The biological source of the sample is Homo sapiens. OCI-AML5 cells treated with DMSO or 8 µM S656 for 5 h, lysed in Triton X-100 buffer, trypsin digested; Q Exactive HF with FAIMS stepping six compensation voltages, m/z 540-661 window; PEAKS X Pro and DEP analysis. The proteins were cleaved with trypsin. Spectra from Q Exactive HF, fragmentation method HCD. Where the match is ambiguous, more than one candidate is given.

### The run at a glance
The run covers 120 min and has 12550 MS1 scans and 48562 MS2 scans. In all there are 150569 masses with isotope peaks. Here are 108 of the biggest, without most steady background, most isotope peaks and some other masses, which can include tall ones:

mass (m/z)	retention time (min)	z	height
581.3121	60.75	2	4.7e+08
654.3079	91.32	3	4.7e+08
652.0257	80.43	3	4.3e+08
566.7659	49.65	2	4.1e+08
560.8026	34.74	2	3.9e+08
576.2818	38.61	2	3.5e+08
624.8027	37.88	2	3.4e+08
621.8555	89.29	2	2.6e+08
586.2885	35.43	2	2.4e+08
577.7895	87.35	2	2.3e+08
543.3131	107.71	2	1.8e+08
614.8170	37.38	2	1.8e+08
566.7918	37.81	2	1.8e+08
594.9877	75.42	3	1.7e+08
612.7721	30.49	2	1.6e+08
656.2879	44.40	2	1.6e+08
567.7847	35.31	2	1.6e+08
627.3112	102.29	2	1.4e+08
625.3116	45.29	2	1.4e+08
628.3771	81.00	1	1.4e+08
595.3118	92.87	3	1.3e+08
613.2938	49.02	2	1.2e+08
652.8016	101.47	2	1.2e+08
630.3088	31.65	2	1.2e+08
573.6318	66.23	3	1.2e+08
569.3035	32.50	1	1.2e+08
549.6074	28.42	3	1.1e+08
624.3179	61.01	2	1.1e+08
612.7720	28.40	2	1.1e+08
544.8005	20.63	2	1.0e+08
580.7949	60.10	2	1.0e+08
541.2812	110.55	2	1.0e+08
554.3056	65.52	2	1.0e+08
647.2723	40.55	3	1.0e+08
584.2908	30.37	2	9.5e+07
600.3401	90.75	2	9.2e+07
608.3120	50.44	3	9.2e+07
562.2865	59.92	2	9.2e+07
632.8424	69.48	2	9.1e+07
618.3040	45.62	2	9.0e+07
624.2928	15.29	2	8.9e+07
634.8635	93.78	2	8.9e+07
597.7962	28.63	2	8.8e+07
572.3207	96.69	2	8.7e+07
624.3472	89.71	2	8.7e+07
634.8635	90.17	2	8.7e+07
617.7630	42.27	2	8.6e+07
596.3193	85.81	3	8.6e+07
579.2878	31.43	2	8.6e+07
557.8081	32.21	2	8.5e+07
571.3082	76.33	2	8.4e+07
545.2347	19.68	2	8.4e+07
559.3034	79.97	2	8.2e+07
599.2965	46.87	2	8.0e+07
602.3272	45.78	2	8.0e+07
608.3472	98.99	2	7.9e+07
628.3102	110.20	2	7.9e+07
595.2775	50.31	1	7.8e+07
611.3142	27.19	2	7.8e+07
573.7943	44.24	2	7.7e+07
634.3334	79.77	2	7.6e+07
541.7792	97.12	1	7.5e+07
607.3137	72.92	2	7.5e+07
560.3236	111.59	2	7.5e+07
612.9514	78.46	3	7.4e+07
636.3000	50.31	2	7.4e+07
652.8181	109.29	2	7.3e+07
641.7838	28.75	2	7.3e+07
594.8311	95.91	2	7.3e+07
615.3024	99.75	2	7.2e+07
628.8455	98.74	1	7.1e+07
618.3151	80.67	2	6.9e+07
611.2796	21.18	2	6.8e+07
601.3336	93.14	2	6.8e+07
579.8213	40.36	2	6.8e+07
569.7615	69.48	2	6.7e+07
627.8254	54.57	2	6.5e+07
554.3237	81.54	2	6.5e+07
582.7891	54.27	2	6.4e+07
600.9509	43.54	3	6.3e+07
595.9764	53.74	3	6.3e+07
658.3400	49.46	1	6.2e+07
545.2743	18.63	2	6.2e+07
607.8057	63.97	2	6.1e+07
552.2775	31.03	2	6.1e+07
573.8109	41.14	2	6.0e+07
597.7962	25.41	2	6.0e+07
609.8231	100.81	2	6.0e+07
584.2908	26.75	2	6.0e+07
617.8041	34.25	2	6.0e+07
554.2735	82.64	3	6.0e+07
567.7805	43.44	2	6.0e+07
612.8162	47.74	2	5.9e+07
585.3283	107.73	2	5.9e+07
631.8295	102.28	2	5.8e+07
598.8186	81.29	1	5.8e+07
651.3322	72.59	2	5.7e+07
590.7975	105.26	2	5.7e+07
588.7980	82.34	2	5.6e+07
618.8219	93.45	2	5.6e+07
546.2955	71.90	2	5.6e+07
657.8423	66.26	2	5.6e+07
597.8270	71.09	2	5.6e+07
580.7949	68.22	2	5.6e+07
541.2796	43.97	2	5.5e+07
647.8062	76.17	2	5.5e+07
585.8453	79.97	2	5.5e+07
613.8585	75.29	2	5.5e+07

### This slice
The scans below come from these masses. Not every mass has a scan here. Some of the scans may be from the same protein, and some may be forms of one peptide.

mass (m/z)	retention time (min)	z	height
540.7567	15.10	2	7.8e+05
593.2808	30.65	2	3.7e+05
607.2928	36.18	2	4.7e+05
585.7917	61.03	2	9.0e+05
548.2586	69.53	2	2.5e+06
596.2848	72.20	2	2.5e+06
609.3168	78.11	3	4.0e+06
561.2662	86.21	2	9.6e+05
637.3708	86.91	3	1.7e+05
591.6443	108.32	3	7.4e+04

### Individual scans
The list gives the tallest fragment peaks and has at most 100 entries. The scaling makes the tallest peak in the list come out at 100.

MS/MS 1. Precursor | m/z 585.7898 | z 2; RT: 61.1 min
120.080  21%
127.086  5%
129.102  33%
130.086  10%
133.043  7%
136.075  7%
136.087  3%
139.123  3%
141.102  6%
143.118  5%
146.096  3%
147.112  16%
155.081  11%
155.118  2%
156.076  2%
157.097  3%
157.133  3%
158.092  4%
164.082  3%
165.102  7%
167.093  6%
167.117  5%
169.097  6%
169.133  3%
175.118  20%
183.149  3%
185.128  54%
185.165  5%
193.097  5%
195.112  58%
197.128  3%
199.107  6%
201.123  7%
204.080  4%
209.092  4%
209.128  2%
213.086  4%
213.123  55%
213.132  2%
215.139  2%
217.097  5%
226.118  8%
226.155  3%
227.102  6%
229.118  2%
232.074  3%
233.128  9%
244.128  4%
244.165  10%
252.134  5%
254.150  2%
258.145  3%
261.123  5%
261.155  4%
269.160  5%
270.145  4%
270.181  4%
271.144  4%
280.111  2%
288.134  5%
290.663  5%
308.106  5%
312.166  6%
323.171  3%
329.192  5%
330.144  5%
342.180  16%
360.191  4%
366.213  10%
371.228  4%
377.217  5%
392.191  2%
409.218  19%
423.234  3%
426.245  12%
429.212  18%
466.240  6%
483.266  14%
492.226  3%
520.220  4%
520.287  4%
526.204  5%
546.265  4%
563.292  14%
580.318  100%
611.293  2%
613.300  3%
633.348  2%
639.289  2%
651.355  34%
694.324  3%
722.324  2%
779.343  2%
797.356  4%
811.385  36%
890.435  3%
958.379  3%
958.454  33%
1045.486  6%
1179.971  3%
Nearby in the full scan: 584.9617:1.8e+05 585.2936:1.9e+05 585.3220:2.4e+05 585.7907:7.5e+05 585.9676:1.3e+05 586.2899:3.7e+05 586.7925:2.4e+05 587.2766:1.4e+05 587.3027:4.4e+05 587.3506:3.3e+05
Fragment assignments: 120.080 -> immonium F, 127.086 -> int. PG-CO, 133.043 -> immonium C(cam), 141.102 -> int. AP-CO, 155.081 -> int. PG, 158.092 -> y1-NH3, 169.097 -> int. AP, 175.118 -> y1, 185.128 -> a2, 195.112 -> b2-H2O, 204.080 -> int. C[+57.0215]A-CO, 213.123 -> b2, 226.118 -> int. APG, 232.074 -> int. C[+57.0215]A, 252.134 -> int. PGP, 280.111 -> int. FC[+57.0215]-CO, 290.663 -> y6²⁺, 308.106 -> int. FC[+57.0215], 312.166 -> y3-NH3, 323.171 -> int. APGP, 329.192 -> y3, 342.180 -> b3-H2O, 360.191 -> b3, 409.218 -> y4-NH3, 426.245 -> y4, 466.240 -> y5-NH3, 483.266 -> y5, 492.226 -> a4, 520.220 -> b4, 563.292 -> y6-NH3, 580.318 -> y6, 651.355 -> y7, 811.385 -> y8, 958.454 -> y9, 1045.486 -> y10
Top candidate: [+26.0157]-VSFC[+57.0215]APGPPGR - 0.90

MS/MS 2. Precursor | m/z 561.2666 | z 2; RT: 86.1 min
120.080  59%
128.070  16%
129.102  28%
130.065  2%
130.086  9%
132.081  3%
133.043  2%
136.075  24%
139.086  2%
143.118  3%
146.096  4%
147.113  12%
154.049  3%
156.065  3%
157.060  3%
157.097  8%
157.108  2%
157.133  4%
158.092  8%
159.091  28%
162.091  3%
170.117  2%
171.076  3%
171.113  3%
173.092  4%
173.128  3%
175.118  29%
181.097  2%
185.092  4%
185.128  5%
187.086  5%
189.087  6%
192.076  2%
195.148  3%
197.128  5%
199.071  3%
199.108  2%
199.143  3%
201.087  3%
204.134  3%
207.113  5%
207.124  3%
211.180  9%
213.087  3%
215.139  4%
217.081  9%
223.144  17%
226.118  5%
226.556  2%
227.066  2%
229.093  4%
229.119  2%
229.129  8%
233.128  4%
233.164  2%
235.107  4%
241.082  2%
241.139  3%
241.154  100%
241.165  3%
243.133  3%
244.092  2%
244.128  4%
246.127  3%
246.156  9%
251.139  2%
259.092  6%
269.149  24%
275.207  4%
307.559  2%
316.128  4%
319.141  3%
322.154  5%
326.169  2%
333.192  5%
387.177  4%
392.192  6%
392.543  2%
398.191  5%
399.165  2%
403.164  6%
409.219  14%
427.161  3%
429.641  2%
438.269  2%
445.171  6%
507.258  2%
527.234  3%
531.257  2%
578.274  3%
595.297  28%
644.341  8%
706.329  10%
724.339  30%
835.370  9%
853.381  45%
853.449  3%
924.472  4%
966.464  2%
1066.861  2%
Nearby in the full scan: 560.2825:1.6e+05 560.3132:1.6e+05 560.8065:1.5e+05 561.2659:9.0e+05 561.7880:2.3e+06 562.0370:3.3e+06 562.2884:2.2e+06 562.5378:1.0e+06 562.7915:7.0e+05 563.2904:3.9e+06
Fragment assignments: 128.070 -> a1, 136.075 -> immonium Y, 156.065 -> b1, 157.108 -> y1-H2O, 158.092 -> y1-NH3, 159.091 -> immonium W, 175.118 -> y1, 207.113 -> int. YA-CO, 215.139 -> int. LE-CO, 229.129 -> y2-NH3, 235.107 -> int. YA, 241.082 -> int. EE-H2O, 241.154 -> a2, 243.133 -> int. LE, 246.156 -> y2, 251.139 -> b2-H2O, 259.092 -> int. EE, 269.149 -> b2, 316.128 -> int. EW, 392.192 -> y3-NH3, 398.191 -> b3, 409.219 -> y3, 427.161 -> int. EEW-H2O, 445.171 -> int. EEW, 527.234 -> b4, 578.274 -> y4-NH3, 595.297 -> y4, 706.329 -> y5-H2O, 724.339 -> y5, 835.370 -> y6-H2O, 853.381 -> y6, 966.464 -> y7
Top candidate: [+26.0157]-ELEEWYAR - 0.90

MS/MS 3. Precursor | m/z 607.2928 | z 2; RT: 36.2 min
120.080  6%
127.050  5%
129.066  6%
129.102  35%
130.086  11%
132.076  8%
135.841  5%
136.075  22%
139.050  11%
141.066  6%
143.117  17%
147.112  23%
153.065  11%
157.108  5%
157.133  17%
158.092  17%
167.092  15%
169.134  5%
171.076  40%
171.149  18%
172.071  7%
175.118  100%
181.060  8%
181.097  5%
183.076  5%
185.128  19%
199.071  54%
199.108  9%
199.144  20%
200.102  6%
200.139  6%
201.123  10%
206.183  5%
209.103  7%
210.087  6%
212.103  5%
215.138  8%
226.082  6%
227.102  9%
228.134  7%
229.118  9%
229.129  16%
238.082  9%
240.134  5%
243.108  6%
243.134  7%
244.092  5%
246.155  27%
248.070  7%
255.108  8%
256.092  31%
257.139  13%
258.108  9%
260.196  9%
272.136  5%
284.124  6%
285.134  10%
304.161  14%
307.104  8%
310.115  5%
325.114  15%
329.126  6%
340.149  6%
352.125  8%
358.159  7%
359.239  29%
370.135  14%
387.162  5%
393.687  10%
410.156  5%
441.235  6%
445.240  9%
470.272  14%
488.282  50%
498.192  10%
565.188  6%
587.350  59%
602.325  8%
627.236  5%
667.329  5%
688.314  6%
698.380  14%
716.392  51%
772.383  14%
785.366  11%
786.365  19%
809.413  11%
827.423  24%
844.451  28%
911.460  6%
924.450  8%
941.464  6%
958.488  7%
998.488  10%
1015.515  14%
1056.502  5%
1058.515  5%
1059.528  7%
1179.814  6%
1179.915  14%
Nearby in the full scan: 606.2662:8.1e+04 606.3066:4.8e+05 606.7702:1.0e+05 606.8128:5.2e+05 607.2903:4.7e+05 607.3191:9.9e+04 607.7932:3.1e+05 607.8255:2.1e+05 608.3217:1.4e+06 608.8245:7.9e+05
Fragment assignments: 157.108 -> y1-H2O, 157.133 -> int. IA-CO, 158.092 -> y1-NH3, 171.076 -> a2, 172.071 -> int. GN, 175.118 -> y1, 181.060 -> b2-H2O, 185.128 -> int. IA, 199.071 -> b2, 201.123 -> int. EV-CO, 215.138 -> int. EI-CO, 229.118 -> int. EV, 229.129 -> y2-NH3, 238.082 -> b3-H2O, 243.108 -> int. NQ, 243.134 -> int. EI, 246.155 -> y2, 256.092 -> b3, 258.108 -> int. QE, 340.149 -> int. EVE-H2O, 352.125 -> b4-H2O, 358.159 -> int. EVE, 359.239 -> y3, 370.135 -> b4, 470.272 -> y4-H2O, 488.282 -> y4, 498.192 -> b5, 587.350 -> y5, 627.236 -> b6, 698.380 -> y6-H2O, 716.392 -> y6, 827.423 -> y7-NH3, 844.451 -> y7, 941.464 -> y8-NH3, 958.488 -> y8, 998.488 -> y9-NH3, 1015.515 -> y9
Top candidate: [+26.0157]-DGGNQEVEIAR - 0.90

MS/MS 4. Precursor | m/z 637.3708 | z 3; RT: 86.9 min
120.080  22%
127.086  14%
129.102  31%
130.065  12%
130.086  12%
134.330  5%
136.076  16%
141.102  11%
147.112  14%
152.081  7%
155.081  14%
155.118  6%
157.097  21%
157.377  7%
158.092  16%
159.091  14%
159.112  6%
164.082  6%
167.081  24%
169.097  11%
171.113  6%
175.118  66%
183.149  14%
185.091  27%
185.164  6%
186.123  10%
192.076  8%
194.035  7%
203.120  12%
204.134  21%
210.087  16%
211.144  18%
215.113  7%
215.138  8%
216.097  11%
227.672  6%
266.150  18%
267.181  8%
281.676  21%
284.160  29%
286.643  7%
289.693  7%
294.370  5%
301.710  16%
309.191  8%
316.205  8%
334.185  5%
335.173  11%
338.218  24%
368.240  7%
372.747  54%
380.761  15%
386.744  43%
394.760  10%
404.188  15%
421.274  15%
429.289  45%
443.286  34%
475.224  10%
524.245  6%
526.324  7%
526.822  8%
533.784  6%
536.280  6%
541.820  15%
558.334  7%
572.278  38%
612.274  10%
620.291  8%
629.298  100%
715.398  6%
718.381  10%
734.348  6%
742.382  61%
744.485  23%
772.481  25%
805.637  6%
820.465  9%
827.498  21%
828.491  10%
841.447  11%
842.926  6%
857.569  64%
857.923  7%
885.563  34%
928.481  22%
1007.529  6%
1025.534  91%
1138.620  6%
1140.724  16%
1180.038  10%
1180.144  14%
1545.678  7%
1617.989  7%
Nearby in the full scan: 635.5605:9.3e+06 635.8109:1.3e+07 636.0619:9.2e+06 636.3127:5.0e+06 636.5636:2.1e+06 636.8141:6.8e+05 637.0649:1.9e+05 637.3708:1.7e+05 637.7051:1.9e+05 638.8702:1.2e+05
Fragment assignments: 158.092 -> y1-NH3, 175.118 -> y1, 266.150 -> int. PSV-H2O, 281.676 -> b5²⁺, 284.160 -> int. PSV, 286.643 -> y6²⁺, 368.240 -> b3, 386.744 -> b7²⁺, 404.188 -> y4, 443.286 -> b8²⁺, 475.224 -> y5, 526.324 -> b10-H2O²⁺, 526.822 -> b10-H2O²⁺ iso1, 572.278 -> y6, 612.274 -> y7-NH3, 629.298 -> y7, 742.382 -> y8, 744.485 -> a7, 772.481 -> b7, 841.447 -> y9, 857.569 -> a8, 885.563 -> b8, 928.481 -> y10, 1007.529 -> y11-H2O, 1025.534 -> y11, 1138.620 -> y12
Top candidate: [+26.0157]-RGKPPPLLPSVLGPAGGDR - 0.85

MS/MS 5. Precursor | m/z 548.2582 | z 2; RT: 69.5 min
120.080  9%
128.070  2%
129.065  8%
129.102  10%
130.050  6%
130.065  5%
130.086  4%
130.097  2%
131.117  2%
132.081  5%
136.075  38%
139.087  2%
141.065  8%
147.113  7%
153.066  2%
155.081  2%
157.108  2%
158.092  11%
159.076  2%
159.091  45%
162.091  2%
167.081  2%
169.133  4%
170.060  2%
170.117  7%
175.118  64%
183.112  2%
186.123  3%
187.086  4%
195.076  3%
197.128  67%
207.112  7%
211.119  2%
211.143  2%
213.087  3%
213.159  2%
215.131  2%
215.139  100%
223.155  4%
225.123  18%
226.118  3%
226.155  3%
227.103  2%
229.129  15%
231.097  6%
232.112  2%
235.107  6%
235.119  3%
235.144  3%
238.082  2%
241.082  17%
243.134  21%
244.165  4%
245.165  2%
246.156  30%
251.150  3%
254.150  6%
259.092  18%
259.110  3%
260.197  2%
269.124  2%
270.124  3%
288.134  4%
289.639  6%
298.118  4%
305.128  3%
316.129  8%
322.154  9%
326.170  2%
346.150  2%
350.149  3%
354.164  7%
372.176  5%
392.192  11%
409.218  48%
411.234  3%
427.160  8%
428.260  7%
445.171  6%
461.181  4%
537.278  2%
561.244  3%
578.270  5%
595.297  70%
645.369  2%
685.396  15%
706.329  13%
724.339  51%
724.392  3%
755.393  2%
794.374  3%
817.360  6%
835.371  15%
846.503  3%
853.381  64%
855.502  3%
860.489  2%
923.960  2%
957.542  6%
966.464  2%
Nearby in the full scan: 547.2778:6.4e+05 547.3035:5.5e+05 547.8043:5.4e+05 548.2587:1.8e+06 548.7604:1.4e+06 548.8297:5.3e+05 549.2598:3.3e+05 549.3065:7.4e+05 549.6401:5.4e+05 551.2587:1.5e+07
Compared with scan 2, the neutral mass is about 26.02 Da lighter. Shared peaks include scan 2's y1, y2, y3, y4, y5, y6 and y7. Moved by the same mass: that scan's b2 to 243.134, b3 to 372.176.
Fragment assignments: 136.075 -> immonium Y, 157.108 -> y1-H2O, 158.092 -> y1-NH3, 159.091 -> immonium W, 175.118 -> y1, 207.112 -> int. YA-CO, 215.139 -> a2, 225.123 -> b2-H2O, 229.129 -> y2-NH3, 231.097 -> int. EE-CO, 235.107 -> int. YA, 241.082 -> int. EE-H2O, 243.134 -> b2, 246.156 -> y2, 259.092 -> int. EE, 288.134 -> int. EW-CO, 289.639 -> y4-NH3²⁺, 298.118 -> int. EW-H2O, 316.129 -> int. EW, 322.154 -> int. WY-CO, 350.149 -> int. WY, 354.164 -> b3-H2O, 372.176 -> b3, 392.192 -> y3-NH3, 409.218 -> y3, 427.160 -> int. EEW-H2O, 445.171 -> int. EEW, 578.270 -> y4-NH3, 595.297 -> y4, 706.329 -> y5-H2O, 724.339 -> y5, 835.371 -> y6-H2O, 853.381 -> y6, 966.464 -> y7
Top candidate: ELEEWYAR - 0.99

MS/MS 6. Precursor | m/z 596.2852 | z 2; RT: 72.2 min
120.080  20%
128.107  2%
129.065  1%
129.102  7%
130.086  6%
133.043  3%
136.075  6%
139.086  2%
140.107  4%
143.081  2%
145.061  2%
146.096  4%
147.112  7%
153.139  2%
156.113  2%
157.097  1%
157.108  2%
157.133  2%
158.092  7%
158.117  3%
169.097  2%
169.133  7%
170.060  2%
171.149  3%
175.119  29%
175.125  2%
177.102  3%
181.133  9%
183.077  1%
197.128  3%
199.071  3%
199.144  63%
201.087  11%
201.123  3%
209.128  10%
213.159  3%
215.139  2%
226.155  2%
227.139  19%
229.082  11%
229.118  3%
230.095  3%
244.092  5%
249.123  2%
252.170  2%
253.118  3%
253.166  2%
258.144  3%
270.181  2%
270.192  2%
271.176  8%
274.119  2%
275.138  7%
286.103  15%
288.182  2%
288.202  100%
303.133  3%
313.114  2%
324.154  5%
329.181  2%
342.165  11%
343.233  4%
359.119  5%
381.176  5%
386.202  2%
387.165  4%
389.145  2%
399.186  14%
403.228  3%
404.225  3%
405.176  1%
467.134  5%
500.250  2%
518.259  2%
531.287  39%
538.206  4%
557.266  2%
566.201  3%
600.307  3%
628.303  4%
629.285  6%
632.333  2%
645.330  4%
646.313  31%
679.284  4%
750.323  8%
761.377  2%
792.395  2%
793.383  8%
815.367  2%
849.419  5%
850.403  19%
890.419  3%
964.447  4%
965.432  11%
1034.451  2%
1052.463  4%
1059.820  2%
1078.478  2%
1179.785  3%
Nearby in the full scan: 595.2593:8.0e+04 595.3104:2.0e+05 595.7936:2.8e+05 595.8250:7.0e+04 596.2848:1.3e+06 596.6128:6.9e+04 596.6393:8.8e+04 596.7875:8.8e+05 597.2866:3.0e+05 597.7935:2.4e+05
Fragment assignments: 140.107 -> b1, 157.108 -> y1-H2O, 158.092 -> y1-NH3, 175.119 -> y1, 199.144 -> a2, 209.128 -> b2-H2O, 227.139 -> b2, 270.192 -> y2-H2O, 271.176 -> y2-NH3, 288.202 -> y2, 324.154 -> b3-H2O, 342.165 -> b3, 381.176 -> b4-H2O, 399.186 -> b4, 793.383 -> y7, 850.403 -> y8, 965.432 -> y9, 1034.451 -> y10-H2O, 1052.463 -> y10
Top candidate: [+26.0157]-LSDGDMTSALR - 0.85

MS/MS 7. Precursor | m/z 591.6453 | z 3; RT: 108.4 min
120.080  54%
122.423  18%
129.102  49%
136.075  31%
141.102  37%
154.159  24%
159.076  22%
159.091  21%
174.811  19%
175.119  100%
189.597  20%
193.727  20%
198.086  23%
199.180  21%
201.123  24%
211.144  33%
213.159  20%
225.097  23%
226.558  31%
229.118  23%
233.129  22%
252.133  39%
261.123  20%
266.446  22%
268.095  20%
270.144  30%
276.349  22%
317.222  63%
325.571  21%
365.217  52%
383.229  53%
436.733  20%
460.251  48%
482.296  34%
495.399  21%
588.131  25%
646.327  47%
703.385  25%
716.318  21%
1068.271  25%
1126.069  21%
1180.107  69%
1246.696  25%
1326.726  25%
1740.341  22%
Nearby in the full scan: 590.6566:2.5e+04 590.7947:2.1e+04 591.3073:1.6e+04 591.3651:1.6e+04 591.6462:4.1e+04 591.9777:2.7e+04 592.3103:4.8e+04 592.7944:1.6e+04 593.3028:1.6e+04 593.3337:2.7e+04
Fragment assignments: 141.102 -> a2, 159.091 -> immonium W, 175.119 -> y1, 252.133 -> b3-H2O, 270.144 -> b3, 365.217 -> b4-H2O, 383.229 -> b4, 460.251 -> y4, 482.296 -> b5, 646.327 -> y5
Top candidate: [+26.0157]-AATIVATSEGSLWGLDR - 0.40

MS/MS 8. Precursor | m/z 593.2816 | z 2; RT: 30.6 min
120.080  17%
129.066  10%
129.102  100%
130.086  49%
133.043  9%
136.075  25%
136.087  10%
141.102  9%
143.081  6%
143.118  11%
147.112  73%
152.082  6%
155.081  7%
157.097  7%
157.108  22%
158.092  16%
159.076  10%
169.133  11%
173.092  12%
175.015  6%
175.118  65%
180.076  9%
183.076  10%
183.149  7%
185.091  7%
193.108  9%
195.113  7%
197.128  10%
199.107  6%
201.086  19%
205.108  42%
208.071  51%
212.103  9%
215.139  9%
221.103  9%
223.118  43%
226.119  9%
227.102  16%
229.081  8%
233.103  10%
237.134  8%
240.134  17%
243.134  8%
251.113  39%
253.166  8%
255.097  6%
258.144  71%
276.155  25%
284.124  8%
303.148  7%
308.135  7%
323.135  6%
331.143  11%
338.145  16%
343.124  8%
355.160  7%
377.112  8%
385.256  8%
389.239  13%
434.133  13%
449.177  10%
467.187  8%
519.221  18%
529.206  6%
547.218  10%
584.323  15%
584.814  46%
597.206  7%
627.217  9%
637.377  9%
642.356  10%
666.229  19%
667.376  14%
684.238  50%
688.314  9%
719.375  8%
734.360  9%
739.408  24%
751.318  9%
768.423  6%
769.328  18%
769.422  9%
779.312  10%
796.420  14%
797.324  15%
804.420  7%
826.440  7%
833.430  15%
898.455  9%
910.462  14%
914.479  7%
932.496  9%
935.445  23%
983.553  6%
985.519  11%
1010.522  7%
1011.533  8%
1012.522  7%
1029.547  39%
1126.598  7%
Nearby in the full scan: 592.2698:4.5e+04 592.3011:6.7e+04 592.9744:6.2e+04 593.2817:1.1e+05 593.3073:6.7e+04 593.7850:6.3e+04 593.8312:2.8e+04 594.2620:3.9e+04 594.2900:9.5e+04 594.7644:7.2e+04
Fragment assignments: 129.102 -> y1-H2O, 130.086 -> y1-NH3, 133.043 -> immonium C(cam), 147.112 -> y1, 223.118 -> a2, 233.103 -> b2-H2O, 251.113 -> b2, 258.144 -> y2-H2O, 276.155 -> y2, 331.143 -> int. C[+57.0215]GI, 338.145 -> b3, 377.112 -> int. SEC[+57.0215], 389.239 -> y3, 434.133 -> int. SEC[+57.0215]G, 449.177 -> b4-H2O, 467.187 -> b4, 627.217 -> b5, 666.229 -> b6-H2O, 684.238 -> b6, 719.375 -> y6, 769.328 -> a7, 779.312 -> b7-H2O, 797.324 -> b7, 935.445 -> y8
Top candidate: [+26.0157]-SHSEC[+57.0215]GIIEK - 0.90

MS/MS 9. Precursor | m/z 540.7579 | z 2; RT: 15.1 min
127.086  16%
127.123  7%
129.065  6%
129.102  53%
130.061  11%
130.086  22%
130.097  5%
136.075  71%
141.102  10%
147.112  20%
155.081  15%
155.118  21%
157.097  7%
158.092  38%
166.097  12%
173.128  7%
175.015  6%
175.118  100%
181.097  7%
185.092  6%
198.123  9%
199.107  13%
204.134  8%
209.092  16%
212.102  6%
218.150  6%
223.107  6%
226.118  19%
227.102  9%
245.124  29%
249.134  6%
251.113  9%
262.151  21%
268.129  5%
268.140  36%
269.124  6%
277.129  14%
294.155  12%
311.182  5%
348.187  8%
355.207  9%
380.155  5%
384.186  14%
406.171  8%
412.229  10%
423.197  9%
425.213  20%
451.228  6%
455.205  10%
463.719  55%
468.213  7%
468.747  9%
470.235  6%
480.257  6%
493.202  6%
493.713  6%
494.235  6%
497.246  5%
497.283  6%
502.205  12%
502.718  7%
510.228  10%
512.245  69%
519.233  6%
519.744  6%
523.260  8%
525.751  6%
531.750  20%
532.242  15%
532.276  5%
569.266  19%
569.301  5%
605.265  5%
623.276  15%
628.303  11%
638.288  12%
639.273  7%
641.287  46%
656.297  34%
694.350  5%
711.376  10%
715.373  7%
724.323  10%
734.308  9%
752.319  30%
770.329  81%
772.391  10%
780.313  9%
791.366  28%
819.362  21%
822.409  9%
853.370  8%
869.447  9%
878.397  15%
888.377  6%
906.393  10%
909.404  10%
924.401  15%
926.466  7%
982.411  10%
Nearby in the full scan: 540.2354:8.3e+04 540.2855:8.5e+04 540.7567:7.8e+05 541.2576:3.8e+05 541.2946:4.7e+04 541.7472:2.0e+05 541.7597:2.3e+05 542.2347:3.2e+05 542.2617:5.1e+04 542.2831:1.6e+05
Fragment assignments: 127.086 -> a1, 136.075 -> immonium Y, 155.081 -> b1, 158.092 -> y1-NH3, 175.118 -> y1, 245.124 -> y2-NH3, 262.151 -> y2, 294.155 -> b2-NH3, 311.182 -> b2, 412.229 -> a3, 423.197 -> b3-NH3, 425.213 -> y3, 455.205 -> y7-NH3²⁺, 463.719 -> y7²⁺, 494.235 -> y4-H2O, 512.245 -> y4, 531.750 -> prec-H2O²⁺, 532.242 -> prec-NH3²⁺, 569.266 -> b4, 623.276 -> y5-H2O, 628.303 -> a5, 638.288 -> b5-H2O, 639.273 -> b5-NH3, 641.287 -> y5, 656.297 -> b5, 752.319 -> y6-H2O, 770.329 -> y6, 791.366 -> a6, 819.362 -> b6, 878.397 -> a7, 888.377 -> b7-H2O, 906.393 -> b7, 909.404 -> y7-NH3
Top candidate: [+26.0157]-QREESYSR - 0.90

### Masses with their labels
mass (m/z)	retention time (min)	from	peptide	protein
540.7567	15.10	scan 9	[+26.0157]-QREESYSR	SFPQ
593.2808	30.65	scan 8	[+26.0157]-SHSEC[+57.0215]GIIEK	DDX20
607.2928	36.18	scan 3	[+26.0157]-DGGNQEVEIAR	PRKAR2A
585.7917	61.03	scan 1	[+26.0157]-VSFC[+57.0215]APGPPGR	RAVER1
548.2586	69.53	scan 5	ELEEWYAR	CLTA
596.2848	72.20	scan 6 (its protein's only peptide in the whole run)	[+26.0157]-LSDGDMTSALR	ATRIP (rests on one peptide)
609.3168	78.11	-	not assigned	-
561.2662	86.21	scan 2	[+26.0157]-ELEEWYAR	CLTA
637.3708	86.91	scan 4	[+26.0157]-RGKPPPLLPSVLGPAGGDR	RAVER1
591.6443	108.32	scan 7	[+26.0157]-AATIVATSEGSLWGLDR (only a guess)	PRKAR2A, if the peptide is right

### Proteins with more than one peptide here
- Scans 1 and 4: 2 peptides of Ribonucleoprotein PTB-binding 1 (RAVER1, Q8IY67). These scans cover residues 294-304 and 432-450 of its 606 residues.